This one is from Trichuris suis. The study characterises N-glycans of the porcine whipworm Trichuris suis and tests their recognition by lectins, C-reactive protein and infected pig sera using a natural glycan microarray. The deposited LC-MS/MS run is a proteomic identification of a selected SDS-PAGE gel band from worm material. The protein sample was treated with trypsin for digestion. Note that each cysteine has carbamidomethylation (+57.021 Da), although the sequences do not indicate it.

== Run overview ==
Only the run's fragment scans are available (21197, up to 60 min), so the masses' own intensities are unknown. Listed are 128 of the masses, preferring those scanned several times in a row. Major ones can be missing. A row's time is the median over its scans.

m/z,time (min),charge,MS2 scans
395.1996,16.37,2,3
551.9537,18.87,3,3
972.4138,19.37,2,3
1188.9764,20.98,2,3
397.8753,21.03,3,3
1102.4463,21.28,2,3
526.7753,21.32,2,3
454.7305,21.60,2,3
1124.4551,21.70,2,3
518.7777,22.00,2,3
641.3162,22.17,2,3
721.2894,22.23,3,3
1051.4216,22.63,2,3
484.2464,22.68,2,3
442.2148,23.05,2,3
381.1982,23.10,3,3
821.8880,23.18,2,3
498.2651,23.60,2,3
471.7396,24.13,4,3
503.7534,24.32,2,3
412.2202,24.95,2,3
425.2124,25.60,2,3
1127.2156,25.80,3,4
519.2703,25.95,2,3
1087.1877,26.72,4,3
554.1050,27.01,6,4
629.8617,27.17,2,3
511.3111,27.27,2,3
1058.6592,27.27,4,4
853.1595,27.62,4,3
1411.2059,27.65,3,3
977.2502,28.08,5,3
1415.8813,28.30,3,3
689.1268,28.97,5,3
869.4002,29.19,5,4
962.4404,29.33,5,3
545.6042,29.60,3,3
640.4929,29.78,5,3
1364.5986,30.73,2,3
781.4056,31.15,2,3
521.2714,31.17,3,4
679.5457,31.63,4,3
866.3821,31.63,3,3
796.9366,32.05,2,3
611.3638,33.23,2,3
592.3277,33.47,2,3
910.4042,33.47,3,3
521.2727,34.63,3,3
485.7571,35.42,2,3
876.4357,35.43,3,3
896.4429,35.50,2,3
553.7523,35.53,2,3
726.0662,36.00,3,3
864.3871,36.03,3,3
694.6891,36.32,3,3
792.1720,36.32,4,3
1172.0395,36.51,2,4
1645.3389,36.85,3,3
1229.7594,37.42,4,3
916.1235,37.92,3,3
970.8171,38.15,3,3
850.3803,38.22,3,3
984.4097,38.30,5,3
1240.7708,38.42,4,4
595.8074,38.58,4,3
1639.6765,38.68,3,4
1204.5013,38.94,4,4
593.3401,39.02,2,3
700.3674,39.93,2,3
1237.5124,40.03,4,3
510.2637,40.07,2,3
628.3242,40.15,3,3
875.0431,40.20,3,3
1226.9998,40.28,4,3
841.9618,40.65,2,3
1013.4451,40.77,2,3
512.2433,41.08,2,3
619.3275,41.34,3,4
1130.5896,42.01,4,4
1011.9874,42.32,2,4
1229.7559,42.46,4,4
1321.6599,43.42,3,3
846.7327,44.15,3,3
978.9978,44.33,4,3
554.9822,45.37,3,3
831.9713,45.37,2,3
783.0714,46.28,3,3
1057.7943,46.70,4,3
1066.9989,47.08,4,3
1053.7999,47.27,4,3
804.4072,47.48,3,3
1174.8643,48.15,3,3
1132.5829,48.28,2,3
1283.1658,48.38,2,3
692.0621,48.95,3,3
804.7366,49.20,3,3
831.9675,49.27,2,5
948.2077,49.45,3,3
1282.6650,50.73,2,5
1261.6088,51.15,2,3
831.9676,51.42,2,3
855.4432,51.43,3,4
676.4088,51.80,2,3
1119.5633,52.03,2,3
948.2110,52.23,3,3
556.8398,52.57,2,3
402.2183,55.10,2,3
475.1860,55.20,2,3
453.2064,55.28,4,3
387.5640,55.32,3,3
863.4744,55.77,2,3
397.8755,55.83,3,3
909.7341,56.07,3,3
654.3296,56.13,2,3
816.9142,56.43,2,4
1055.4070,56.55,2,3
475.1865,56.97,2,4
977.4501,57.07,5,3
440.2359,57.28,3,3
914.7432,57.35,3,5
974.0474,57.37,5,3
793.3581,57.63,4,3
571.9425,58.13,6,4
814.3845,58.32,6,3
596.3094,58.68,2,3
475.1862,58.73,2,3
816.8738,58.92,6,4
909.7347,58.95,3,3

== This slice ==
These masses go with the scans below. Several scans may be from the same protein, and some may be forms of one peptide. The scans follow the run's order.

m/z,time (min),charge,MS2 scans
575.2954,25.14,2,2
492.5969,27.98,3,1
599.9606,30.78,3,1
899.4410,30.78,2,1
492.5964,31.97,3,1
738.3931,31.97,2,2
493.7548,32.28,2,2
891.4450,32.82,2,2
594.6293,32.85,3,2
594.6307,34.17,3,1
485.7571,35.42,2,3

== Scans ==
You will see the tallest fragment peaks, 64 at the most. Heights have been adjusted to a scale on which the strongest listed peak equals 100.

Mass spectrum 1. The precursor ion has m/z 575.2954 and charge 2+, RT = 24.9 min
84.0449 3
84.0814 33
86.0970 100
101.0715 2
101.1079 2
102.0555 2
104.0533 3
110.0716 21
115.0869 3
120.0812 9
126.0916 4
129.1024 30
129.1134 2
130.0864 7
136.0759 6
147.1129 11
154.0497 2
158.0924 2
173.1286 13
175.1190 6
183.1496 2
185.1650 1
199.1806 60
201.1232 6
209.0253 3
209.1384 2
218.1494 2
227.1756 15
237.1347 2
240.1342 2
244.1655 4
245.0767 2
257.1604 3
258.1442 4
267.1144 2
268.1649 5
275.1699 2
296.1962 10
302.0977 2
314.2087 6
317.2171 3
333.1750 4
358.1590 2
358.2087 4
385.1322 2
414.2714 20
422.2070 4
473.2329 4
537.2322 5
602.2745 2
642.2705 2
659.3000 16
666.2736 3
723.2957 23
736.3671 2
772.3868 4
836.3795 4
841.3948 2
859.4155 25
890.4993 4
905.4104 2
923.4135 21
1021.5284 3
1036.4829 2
Fragment matches:
mz,ion
86.0970,L/I immonium
199.1806,a2
84.0814,K-NH3 immonium
129.1024,y1-H2O
859.4155,y8-CH4SO
723.2957,y6
923.4135,y8
659.3000,y6-CH4SO
227.1756,b2
173.1286,int(IS-CO)
147.1129,y1
296.1962,b3-H2O
130.0864,y1-NH3
201.1232,int(IS)
314.2087,b3
537.2322,y4
836.3795,y7
422.2070,y3
772.3868,y7-CH4SO
473.2329,y4-CH4SO
258.1442,y2-NH3
358.2087,y3-CH4SO
84.0449,E-H2O immonium
257.1604,y2-H2O
104.0533,M immonium
666.2736,y5
275.1699,y2
302.0977,int(GED)
101.1079,K immonium
101.0715,Q immonium
245.0767,int(ED)
102.0555,E immonium
602.2745,y5-CH4SO
905.4104,y8-H2O
1036.4829,y9
Best hit: IISIGEDM(ox)QK 0.99
From: Protein disulfide-isomerase (M513_06612, A0A085N2H7)

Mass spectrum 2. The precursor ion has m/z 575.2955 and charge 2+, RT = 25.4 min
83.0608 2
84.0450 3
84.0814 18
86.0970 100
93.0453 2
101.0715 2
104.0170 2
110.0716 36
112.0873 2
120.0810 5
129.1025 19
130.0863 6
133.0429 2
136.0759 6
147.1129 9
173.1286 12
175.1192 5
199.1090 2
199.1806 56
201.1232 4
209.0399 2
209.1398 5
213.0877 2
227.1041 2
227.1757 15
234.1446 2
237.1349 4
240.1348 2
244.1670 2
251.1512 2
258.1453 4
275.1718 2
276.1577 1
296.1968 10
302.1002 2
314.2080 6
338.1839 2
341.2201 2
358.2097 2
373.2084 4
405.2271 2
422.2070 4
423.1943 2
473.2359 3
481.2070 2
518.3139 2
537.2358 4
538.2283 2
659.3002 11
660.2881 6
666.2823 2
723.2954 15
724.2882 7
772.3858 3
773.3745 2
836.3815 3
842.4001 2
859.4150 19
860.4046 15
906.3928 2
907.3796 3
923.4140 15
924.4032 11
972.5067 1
The same precursor as scan 1. The peaks in common include scan 1's y1, y2, y3, y4, y5, y6, y7 and y8.
Fragment matches:
mz,ion
86.0970,L/I immonium
199.1806,a2
859.4150,y8-CH4SO
129.1025,y1-H2O
84.0814,K-NH3 immonium
227.1757,b2
923.4140,y8
723.2954,y6
173.1286,int(IS-CO)
659.3002,y6-CH4SO
296.1968,b3-H2O
147.1129,y1
130.0863,y1-NH3
314.2080,b3
422.2070,y3
201.1232,int(IS)
258.1453,y2-NH3
537.2358,y4
84.0450,E-H2O immonium
772.3858,y7-CH4SO
836.3815,y7
473.2359,y4-CH4SO
275.1718,y2
358.2097,y3-CH4SO
302.1002,int(GED)
906.3928,y8-NH3
666.2823,y5
101.0715,Q immonium
972.5067,y9-CH4SO
Best hit: IISIGEDM(ox)QK 0.99
From: Protein disulfide-isomerase (M513_06612, A0A085N2H7)

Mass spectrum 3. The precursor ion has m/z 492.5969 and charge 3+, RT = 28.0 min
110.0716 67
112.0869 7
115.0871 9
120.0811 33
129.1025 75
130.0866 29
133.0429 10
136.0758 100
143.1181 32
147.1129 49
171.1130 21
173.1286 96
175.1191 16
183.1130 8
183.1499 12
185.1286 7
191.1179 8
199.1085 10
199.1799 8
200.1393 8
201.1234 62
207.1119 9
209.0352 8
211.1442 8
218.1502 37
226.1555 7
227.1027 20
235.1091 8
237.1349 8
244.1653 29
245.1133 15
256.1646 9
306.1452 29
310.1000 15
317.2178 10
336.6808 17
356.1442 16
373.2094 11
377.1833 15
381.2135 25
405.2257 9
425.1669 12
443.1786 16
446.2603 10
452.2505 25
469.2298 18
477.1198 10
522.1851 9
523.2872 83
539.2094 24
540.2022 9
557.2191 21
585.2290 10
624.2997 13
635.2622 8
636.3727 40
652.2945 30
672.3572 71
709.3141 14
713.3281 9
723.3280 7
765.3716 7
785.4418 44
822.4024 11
Fragment matches:
mz,ion
136.0758,Y immonium
523.2872,y5
129.1025,y1-H2O
201.1234,y2-NH3
147.1129,y1
636.3727,y6
218.1502,y2
143.1181,a2
130.0866,y1-NH3
306.1452,int(AAY)
452.2505,y4
381.2135,y3
171.1130,b2
557.2191,int(PETDN)
443.1786,int(PETD)
377.1833,int(AAYA)
709.3141,b7-H2O
822.4024,b8-H2O
256.1646,int(IAA)
200.1393,y2-H2O
Best hit: VAPETDNLIAAYAK 0.99
From: Protein disulfide-isomerase (M513_06612, A0A085N2H7)
Probable second peptide in the scan: TVLPEELGK, charge 2, m/z 493.28; its peaks: y3 317.2178, y4 446.2603, y6 672.3572, y7 785.4418

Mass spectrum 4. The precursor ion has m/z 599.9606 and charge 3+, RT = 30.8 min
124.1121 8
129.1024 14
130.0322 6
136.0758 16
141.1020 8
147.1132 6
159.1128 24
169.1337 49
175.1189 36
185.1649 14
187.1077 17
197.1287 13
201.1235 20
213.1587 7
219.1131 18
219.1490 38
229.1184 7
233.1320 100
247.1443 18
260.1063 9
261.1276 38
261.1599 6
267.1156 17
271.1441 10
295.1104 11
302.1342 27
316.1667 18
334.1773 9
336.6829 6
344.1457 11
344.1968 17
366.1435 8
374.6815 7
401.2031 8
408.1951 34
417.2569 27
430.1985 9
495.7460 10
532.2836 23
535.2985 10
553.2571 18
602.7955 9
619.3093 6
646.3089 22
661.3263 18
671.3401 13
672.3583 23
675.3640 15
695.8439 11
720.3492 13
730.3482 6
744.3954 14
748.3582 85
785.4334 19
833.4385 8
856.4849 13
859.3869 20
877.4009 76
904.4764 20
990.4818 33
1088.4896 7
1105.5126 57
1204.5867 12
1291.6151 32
Fragment matches:
mz,ion
233.1320,a2
748.3582,y6
877.4009,y7
1105.5126,y9
261.1276,b2
219.1490,int(FV-CO)
175.1189,y1
408.1951,b3
990.4818,y8
1291.6151,y11
417.2569,y3
302.1342,int(SVD)
159.1128,int(VS-CO)
532.2836,y4
646.3089,y11^2
201.1235,int(DI-CO)
859.3869,y7-H2O
553.2571,y9^2
316.1667,int(FVS-H2O)
247.1443,int(FV)
661.3263,y5
187.1077,int(VS)
344.1968,b3-CH4SO
744.3954,b7-CH4SO
197.1287,b2-CH4SO
1204.5867,y10
695.8439,y12^2
495.7460,y8^2
334.1773,int(FVS)
602.7955,y10^2
430.1985,y7-H2O^2
401.2031,int(VSVD)
229.1184,int(DI)
374.6815,y6^2
1088.4896,y9-NH3
261.1599,int(LF)
730.3482,y6-H2O
Best hit: M(ox)LFVSVDIESEDNKR 0.99
From: Protein disulfide-isomerase (M513_06612, A0A085N2H7)

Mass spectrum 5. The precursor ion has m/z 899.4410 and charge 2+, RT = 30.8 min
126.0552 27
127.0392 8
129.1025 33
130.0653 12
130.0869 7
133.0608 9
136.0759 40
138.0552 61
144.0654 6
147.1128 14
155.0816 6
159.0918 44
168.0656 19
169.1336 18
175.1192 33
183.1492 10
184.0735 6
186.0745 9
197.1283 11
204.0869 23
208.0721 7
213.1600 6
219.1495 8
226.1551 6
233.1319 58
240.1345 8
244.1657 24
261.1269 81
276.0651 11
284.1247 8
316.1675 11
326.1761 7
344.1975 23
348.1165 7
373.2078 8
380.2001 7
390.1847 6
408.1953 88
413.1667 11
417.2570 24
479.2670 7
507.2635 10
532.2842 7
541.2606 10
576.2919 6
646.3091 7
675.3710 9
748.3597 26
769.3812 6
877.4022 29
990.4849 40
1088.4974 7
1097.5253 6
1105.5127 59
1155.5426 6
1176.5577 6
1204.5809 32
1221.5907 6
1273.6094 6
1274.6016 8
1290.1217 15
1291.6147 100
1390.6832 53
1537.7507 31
Same neutral mass as scan 4, in a different charge state and at about the same time. The peaks in common include scan 4's y4, y6, y7, y8, y9, y10, y11 and y11^2.
Fragment matches:
mz,ion
1291.6147,y11
408.1953,b3
261.1269,b2
1105.5127,y9
233.1319,a2
1390.6832,y12
990.4849,y8
175.1192,y1
1204.5809,y10
1537.7507,y13
877.4022,y7
748.3597,y6
417.2570,y3
344.1975,b3-CH4SO
197.1283,b2-CH4SO
507.2635,b4
1274.6016,y11-H2O iso1
646.3091,y11^2
532.2842,y4
380.2001,a3
479.2670,a4
769.3812,y13^2
390.1847,b3-H2O
1273.6094,y11-H2O
Best hit: M(ox)LFVSVDIESEDNKR 0.99
From: Protein disulfide-isomerase (M513_06612, A0A085N2H7)

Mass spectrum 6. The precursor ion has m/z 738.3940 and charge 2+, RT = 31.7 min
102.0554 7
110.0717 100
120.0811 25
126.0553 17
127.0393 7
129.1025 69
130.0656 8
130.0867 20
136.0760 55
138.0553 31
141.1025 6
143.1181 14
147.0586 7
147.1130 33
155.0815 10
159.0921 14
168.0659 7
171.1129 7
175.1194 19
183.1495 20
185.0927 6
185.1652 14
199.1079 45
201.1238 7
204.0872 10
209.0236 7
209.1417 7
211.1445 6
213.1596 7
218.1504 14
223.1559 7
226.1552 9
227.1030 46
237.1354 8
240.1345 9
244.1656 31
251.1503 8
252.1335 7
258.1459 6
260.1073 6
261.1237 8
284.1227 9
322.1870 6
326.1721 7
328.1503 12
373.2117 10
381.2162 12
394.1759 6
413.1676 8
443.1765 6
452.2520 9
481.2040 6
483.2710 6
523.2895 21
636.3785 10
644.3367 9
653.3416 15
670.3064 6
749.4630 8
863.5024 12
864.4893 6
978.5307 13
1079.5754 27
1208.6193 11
The same neutral mass as scan 3, in a different charge state, but 4 min later. Recurring here: scan 3's b2, y1, y2, y3, y4, y5 and y6.
Fragment matches:
mz,ion
129.1025,y1-H2O
136.0760,Y immonium
147.1130,y1
1079.5754,y10
523.2895,y5
130.0867,y1-NH3
653.3416,y12^2
218.1504,y2
143.1181,a2
978.5307,y9
328.1503,int(PET)
381.2162,y3
863.5024,y8
1208.6193,y11
636.3785,y6
452.2520,y4
644.3367,y12-H2O^2
749.4630,y7
201.1238,y2-NH3
102.0554,E immonium
171.1129,b2
443.1765,int(PETD)
670.3064,int(PETDNL)
Best hit: VAPETDNLIAAYAK 0.99
From: Protein disulfide-isomerase (M513_06612, A0A085N2H7)

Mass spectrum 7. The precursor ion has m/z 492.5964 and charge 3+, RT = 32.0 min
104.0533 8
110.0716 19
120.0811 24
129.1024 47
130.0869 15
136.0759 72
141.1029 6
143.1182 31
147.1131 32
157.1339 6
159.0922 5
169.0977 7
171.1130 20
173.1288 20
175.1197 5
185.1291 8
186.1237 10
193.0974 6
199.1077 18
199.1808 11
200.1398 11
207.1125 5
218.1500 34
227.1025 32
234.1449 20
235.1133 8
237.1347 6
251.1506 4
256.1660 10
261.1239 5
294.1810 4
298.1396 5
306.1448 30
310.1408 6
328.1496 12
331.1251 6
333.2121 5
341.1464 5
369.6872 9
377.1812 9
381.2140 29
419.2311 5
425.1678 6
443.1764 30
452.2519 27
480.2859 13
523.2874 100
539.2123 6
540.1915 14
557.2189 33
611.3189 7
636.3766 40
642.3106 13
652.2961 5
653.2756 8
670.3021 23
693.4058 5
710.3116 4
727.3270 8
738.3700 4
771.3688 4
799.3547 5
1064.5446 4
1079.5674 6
The same precursor as scan 3, but 4 min later. Shared peaks include scan 3's b2, y1, y2, y3, y4, y5 and y6.
Fragment matches:
mz,ion
523.2874,y5
136.0759,Y immonium
129.1024,y1-H2O
636.3766,y6
218.1500,y2
557.2189,int(PETDN)
227.1025,int(PE)
147.1131,y1
143.1182,a2
443.1764,int(PETD)
306.1448,int(AAY)
381.2140,y3
452.2519,y4
670.3021,int(PETDNL)
171.1130,b2
199.1077,int(PE-CO)
130.0869,y1-NH3
328.1496,int(PET)
200.1398,y2-H2O
256.1660,int(IAA)
377.1812,int(AAYA)
727.3270,b7
185.1291,int(IA)
169.0977,int(AP)
157.1339,int(IA-CO)
310.1408,int(PET-H2O)
1079.5674,y10
331.1251,int(TDN)
141.1029,int(AP-CO)
419.2311,int(IAAY)
298.1396,int(APE)
Best hit: VAPETDNLIAAYAK 0.99
From: Protein disulfide-isomerase (M513_06612, A0A085N2H7)

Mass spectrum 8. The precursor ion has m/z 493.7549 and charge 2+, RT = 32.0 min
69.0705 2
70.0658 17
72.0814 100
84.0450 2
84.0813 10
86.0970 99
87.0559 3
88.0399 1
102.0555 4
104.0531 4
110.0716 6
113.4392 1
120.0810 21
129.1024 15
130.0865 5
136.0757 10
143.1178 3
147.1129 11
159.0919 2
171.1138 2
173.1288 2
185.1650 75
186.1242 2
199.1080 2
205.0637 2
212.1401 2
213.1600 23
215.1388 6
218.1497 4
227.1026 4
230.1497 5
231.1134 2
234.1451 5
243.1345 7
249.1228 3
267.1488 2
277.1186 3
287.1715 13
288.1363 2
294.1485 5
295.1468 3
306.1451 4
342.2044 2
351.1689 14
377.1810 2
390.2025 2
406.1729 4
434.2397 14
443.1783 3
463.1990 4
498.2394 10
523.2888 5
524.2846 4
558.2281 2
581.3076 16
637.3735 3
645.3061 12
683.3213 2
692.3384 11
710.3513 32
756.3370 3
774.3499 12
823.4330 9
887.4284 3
Fragment matches:
mz,ion
72.0814,V immonium
86.0970,L/I immonium
185.1650,a2
710.3513,y6-CH4SO
213.1600,b2
120.0810,F immonium
581.3076,y5-CH4SO
129.1024,y1-H2O
434.2397,y4-CH4SO
351.1689,y3
287.1715,y3-CH4SO
645.3061,y5
774.3499,y6
147.1129,y1
84.0813,K-NH3 immonium
498.2394,y4
823.4330,y7-CH4SO
243.1345,int(LE)
215.1388,int(LE-CO)
130.0865,y1-NH3
294.1485,y2
230.1497,y2-CH4SO
104.0531,M immonium
102.0555,E immonium
277.1186,y2-NH3
756.3370,y6-H2O
887.4284,y7
295.1468,int(FF)
84.0450,E-H2O immonium
342.2044,b3
267.1488,int(FF-CO)
205.0637,int(GM(ox))
390.2025,int(LEF)
Best hit: VLEFFGM(ox)K 0.99
From: Protein disulfide-isomerase (M513_06612, A0A085N2H7)

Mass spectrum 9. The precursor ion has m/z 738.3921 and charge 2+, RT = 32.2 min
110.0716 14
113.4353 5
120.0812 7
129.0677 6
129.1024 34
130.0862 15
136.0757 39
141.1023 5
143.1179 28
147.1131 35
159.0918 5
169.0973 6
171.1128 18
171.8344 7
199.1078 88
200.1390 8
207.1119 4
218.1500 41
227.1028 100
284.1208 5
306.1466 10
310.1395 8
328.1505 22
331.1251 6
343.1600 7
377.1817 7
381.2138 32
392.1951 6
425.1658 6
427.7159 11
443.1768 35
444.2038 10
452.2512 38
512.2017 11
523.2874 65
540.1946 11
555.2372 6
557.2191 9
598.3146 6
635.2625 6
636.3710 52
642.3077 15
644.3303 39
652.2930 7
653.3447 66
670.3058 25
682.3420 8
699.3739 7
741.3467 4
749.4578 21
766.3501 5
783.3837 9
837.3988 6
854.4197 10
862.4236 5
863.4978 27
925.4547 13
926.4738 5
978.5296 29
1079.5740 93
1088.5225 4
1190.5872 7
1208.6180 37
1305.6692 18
Same neutral mass as scan 3, at another charge, but 4 min later. The peaks in common include that scan's b2, y1, y2, y3, y4, y5 and y6.
Fragment matches:
mz,ion
227.1028,int(PE)
1079.5740,y10
199.1078,int(PE-CO)
653.3447,y12^2
523.2874,y5
636.3710,y6
218.1500,y2
644.3303,y12-H2O^2
136.0757,Y immonium
452.2512,y4
1208.6180,y11
147.1131,y1
443.1768,int(PETD)
129.1024,y1-H2O
381.2138,y3
978.5296,y9
143.1179,a2
863.4978,y8
670.3058,int(PETDNL)
328.1505,int(PET)
749.4578,y7
1305.6692,y12
171.1128,b2
130.0862,y1-NH3
306.1466,int(AAY)
557.2191,int(PETDN)
310.1395,int(PET-H2O)
200.1390,y2-H2O
343.1600,int(DNL)
377.1817,int(AAYA)
169.0973,int(AP)
331.1251,int(TDN)
141.1023,int(AP-CO)
Best hit: VAPETDNLIAAYAK 0.99
From: Protein disulfide-isomerase (M513_06612, A0A085N2H7)

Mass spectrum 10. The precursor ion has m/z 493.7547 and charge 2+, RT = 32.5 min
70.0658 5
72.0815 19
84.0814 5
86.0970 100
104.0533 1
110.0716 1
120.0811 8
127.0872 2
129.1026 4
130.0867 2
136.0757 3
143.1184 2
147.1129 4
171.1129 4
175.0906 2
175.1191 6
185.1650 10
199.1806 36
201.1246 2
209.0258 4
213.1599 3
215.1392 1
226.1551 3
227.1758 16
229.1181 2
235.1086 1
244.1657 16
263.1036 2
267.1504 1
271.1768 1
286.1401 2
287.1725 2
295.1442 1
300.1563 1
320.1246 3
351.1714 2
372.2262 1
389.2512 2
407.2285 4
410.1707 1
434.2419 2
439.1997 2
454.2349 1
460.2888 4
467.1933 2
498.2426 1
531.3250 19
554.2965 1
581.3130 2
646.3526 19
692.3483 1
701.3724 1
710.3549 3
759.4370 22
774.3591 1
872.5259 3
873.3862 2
The same precursor as scan 8. Recurring here: scan 8's b2, y1, y3, y4 and y6.
Fragment matches:
mz,ion
86.0970,L/I immonium
72.0815,V immonium
185.1650,a2
120.0811,F immonium
84.0814,K-NH3 immonium
147.1129,y1
129.1026,y1-H2O
710.3549,y6-CH4SO
213.1599,b2
434.2419,y4-CH4SO
351.1714,y3
581.3130,y5-CH4SO
130.0867,y1-NH3
287.1725,y3-CH4SO
104.0533,M immonium
295.1442,int(FF)
498.2426,y4
267.1504,int(FF-CO)
774.3591,y6
Best hit: VLEFFGM(ox)K 0.98
From: Protein disulfide-isomerase (M513_06612, A0A085N2H7)

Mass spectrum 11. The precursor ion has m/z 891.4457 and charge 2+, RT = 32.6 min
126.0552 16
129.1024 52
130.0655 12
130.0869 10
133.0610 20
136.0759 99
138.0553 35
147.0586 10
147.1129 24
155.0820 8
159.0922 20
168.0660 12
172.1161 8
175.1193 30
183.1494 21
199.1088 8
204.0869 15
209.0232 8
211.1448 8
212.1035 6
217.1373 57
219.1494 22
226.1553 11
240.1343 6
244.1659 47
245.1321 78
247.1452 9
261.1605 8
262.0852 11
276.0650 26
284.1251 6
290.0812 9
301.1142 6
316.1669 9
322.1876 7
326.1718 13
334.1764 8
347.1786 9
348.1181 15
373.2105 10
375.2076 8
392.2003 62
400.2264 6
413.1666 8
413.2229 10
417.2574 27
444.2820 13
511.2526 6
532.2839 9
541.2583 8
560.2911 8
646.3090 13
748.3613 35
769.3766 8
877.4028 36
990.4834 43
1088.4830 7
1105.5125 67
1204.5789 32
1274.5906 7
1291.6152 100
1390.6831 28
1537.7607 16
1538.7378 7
Relative to scan 4, this peptide measures about 15.98 Da lighter. Recurring here: that scan's y4, y6, y7, y8, y9, y10, y11 and y11^2.
Fragment matches:
mz,ion
1291.6152,y11
245.1321,b2
1105.5125,y9
392.2003,b3
217.1373,a2
990.4834,y8
877.4028,y7
748.3613,y6
1204.5789,y10
175.1193,y1
1390.6831,y12
417.2574,y3
219.1494,int(FV-CO)
1537.7607,y13
646.3090,y11^2
316.1669,int(FVS-H2O)
247.1452,int(FV)
532.2839,y4
560.2911,b5-H2O
334.1764,int(FVS)
261.1605,int(LF)
769.3766,y13^2
1274.5906,y11-NH3
1088.4830,y9-NH3
400.2264,y3-NH3
Best hit: MLFVSVDIESEDNKR 0.90
From: Protein disulfide-isomerase (M513_06612, A0A085N2H7)

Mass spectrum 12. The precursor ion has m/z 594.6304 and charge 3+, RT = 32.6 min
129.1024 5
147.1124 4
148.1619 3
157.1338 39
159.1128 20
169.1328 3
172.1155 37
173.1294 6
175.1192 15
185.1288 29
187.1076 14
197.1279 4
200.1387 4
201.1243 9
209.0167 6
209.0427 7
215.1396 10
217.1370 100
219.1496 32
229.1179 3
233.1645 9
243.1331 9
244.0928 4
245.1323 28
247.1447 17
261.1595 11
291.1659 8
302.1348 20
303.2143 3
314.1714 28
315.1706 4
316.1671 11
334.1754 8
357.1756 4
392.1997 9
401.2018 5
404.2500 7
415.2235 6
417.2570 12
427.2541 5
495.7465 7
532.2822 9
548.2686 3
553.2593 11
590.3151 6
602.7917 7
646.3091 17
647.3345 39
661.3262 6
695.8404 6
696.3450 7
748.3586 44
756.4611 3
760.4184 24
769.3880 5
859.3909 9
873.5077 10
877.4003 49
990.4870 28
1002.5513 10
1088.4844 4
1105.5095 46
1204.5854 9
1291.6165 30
Same neutral mass as scan 11, at another charge and at about the same time. The peaks in common include that scan's y4, y6, y7, y8, y9, y10, y11 and y11^2.
Fragment matches:
mz,ion
217.1370,a2
877.4003,y7
1105.5095,y9
748.3586,y6
219.1496,int(FV-CO)
1291.6165,y11
990.4870,y8
245.1323,b2
159.1128,int(VS-CO)
302.1348,int(SVD)
646.3091,y11^2
247.1447,int(FV)
175.1192,y1
187.1076,int(VS)
417.2570,y3
261.1595,int(LF)
553.2593,y9^2
316.1671,int(FVS-H2O)
215.1396,int(IE-CO)
1204.5854,y10
392.1997,b3
859.3909,y7-H2O
233.1645,int(LF-CO)
201.1243,int(DI-CO)
243.1331,int(IE)
532.2822,y4
334.1754,int(FVS)
696.3450,y12^2 iso1
602.7917,y10^2
495.7465,y8^2
695.8404,y12^2
661.3262,y5
401.2018,int(VSVD)
1088.4844,y9-NH3
303.2143,y2
229.1179,int(DI)
Best hit: MLFVSVDIESEDNKR 0.99
From: Protein disulfide-isomerase (M513_06612, A0A085N2H7)

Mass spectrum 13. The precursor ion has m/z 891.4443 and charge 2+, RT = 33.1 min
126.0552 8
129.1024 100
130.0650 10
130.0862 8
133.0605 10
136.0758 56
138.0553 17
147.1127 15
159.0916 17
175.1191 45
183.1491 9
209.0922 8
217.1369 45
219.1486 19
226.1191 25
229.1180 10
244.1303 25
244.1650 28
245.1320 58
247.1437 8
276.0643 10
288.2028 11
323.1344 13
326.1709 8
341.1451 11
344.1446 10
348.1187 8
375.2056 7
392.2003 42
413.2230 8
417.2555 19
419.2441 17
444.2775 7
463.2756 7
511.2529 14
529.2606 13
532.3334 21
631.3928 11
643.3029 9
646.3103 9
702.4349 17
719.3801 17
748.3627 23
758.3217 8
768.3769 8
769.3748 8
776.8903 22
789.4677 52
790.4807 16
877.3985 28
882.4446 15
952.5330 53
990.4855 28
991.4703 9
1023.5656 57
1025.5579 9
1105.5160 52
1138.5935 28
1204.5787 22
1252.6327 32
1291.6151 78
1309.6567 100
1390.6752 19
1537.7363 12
Same precursor as scan 11. Recurring here: scan 11's y8, y9, y10, y11, y11^2, y12, y13 and y13^2.
Fragment matches:
mz,ion
1291.6151,y11
245.1320,b2
1105.5160,y9
217.1369,a2
175.1191,y1
392.2003,b3
877.3985,y7
990.4855,y8
748.3627,y6
1204.5787,y10
1390.6752,y12
417.2555,y3
882.4446,p-H2O^2
1537.7363,y13
646.3103,y11^2
769.3748,y13^2
Best hit: MLFVSVDIESEDNKR 0.99
From: Protein disulfide-isomerase (M513_06612, A0A085N2H7)
Probable second peptide in the scan: LDDKGNDAYSAVLMIR, charge 2, m/z 890.95; its peaks: b2 229.1180, y2 288.2028, b3 344.1446, y3 419.2441, b5 529.2606, y5 631.3928, b6 643.3029, y6 702.4349, y7 789.4677, y8 952.5330, y9 1023.5656, y10 1138.5935, y11 1252.6327, y12 1309.6567

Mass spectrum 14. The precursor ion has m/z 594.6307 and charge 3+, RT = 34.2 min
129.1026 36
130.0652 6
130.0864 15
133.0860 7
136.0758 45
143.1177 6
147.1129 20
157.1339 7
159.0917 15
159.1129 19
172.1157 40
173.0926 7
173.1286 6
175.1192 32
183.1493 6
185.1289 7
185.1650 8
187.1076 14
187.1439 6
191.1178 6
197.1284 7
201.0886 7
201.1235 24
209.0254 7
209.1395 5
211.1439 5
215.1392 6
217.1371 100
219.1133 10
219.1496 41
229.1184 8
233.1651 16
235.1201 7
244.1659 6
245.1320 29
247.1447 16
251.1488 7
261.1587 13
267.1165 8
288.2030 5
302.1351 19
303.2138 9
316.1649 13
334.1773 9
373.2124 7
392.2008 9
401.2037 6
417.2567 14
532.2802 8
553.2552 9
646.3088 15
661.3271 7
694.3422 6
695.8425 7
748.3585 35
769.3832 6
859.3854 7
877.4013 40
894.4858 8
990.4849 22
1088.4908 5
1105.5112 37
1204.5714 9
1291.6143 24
The same precursor as scan 12, but 2 min later. Shared peaks include scan 12's y7, y8, y9, y9^2, y10, y11, y11^2 and y12^2.
Fragment matches:
mz,ion
217.1371,a2
219.1496,int(FV-CO)
877.4013,y7
1105.5112,y9
748.3585,y6
175.1192,y1
245.1320,b2
1291.6143,y11
201.1235,int(DI-CO)
990.4849,y8
302.1351,int(SVD)
159.1129,int(VS-CO)
247.1447,int(FV)
233.1651,int(LF-CO)
646.3088,y11^2
187.1076,int(VS)
417.2567,y3
316.1649,int(FVS-H2O)
261.1587,int(LF)
553.2552,y9^2
334.1773,int(FVS)
303.2138,y2
1204.5714,y10
392.2008,b3
229.1184,int(DI)
532.2802,y4
695.8425,y12^2
661.3271,y5
859.3854,y7-H2O
769.3832,y13^2
401.2037,int(VSVD)
1088.4908,y9-NH3
Best hit: MLFVSVDIESEDNKR 0.99
From: Protein disulfide-isomerase (M513_06612, A0A085N2H7)

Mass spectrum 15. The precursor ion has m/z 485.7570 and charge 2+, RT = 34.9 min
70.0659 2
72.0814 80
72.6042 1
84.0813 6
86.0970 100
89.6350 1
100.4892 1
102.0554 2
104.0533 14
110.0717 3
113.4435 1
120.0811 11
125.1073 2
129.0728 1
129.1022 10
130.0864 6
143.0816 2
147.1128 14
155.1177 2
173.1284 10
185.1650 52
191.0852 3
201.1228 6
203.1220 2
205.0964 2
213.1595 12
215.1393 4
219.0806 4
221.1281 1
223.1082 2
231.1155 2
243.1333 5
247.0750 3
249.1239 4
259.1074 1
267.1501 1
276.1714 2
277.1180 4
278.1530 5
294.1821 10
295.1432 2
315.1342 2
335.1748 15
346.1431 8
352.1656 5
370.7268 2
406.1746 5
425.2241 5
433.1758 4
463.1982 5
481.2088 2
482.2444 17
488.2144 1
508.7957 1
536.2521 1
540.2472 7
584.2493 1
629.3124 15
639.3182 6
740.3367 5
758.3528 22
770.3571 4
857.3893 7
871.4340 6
Relative to scan 10, this peptide measures about 16.00 Da lighter. Shared peaks include scan 10's b2 and y1. Moved by the same mass: that scan's y3 to 335.1748, y4 to 482.2444, y6 to 758.3528.
Fragment matches:
mz,ion
86.0970,L/I immonium
72.0814,V immonium
185.1650,a2
758.3528,y6
482.2444,y4
335.1748,y3
629.3124,y5
147.1128,y1
104.0533,M immonium
213.1595,b2
120.0811,F immonium
129.1022,y1-H2O
871.4340,y7
84.0813,K-NH3 immonium
130.0864,y1-NH3
352.1656,int(FFG)
740.3367,y6-H2O
278.1530,y2
243.1333,int(LE)
215.1393,int(LE-CO)
277.1180,int(EF)
249.1239,int(EF-CO)
205.0964,int(FG)
481.2088,int(EFFG)
295.1432,int(FF)
102.0554,E immonium
267.1501,int(FF-CO)
259.1074,int(EF-H2O)
Best hit: VLEFFGMK 0.99
From: Protein disulfide-isomerase (M513_06612, A0A085N2H7)
Probable second peptide in the scan: LSMVDMFK, charge 2, m/z 485.74; its peaks: b2 201.1228, y2 294.1821, y3 425.2241, y4 540.2472, y5 639.3182, y6 770.3571, y7 857.3893

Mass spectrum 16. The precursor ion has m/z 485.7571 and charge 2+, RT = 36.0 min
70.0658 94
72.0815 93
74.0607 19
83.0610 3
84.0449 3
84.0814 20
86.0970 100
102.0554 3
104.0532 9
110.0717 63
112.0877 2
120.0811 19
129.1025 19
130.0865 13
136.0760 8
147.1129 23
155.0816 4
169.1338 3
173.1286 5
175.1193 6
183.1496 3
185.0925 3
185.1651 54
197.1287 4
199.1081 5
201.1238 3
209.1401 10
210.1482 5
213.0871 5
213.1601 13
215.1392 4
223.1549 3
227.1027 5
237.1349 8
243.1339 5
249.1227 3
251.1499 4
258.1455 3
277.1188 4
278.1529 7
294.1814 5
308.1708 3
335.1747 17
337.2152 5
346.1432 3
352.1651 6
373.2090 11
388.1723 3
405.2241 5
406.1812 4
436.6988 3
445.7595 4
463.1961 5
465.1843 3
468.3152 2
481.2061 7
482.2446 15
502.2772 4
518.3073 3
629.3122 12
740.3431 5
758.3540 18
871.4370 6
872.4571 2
The same precursor as scan 15. The peaks in common include that scan's b2, y1, y2, y3, y4, y5, y6 and y7.
Fragment matches:
mz,ion
86.0970,L/I immonium
72.0815,V immonium
185.1651,a2
147.1129,y1
84.0814,K-NH3 immonium
129.1025,y1-H2O
120.0811,F immonium
758.3540,y6
335.1747,y3
482.2446,y4
213.1601,b2
130.0865,y1-NH3
629.3122,y5
104.0532,M immonium
481.2061,int(EFFG)
278.1529,y2
352.1651,int(FFG)
871.4370,y7
243.1339,int(LE)
740.3431,y6-H2O
215.1392,int(LE-CO)
277.1188,int(EF)
249.1227,int(EF-CO)
84.0449,E-H2O immonium
102.0554,E immonium
Best hit: VLEFFGMK 0.99
From: Protein disulfide-isomerase (M513_06612, A0A085N2H7)

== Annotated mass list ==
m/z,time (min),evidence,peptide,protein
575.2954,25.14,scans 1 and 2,IISIGEDM(ox)QK,Protein disulfide-isomerase (A0A085N2H7)
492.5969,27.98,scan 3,VAPETDNLIAAYAK,Protein disulfide-isomerase (A0A085N2H7)
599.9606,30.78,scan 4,M(ox)LFVSVDIESEDNKR,Protein disulfide-isomerase (A0A085N2H7)
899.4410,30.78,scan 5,M(ox)LFVSVDIESEDNKR,Protein disulfide-isomerase (A0A085N2H7)
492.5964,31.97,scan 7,VAPETDNLIAAYAK,Protein disulfide-isomerase (A0A085N2H7)
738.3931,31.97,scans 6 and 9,VAPETDNLIAAYAK,Protein disulfide-isomerase (A0A085N2H7)
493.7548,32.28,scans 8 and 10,VLEFFGM(ox)K,Protein disulfide-isomerase (A0A085N2H7)
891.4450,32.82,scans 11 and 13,MLFVSVDIESEDNKR,Protein disulfide-isomerase (A0A085N2H7)
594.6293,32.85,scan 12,MLFVSVDIESEDNKR,Protein disulfide-isomerase (A0A085N2H7)
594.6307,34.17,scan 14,MLFVSVDIESEDNKR,Protein disulfide-isomerase (A0A085N2H7)
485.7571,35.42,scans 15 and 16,VLEFFGMK,Protein disulfide-isomerase (A0A085N2H7)

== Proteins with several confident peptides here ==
- Scans 1, 2, 3, 4, 5, 6, 7, 8, 9, 10, 11, 12, 13, 14, 15 and 16: 4 peptides of Protein disulfide-isomerase (M513_06612, A0A085N2H7). These scans cover residues 260-273, 282-304 and 313-322 of its 490 residues.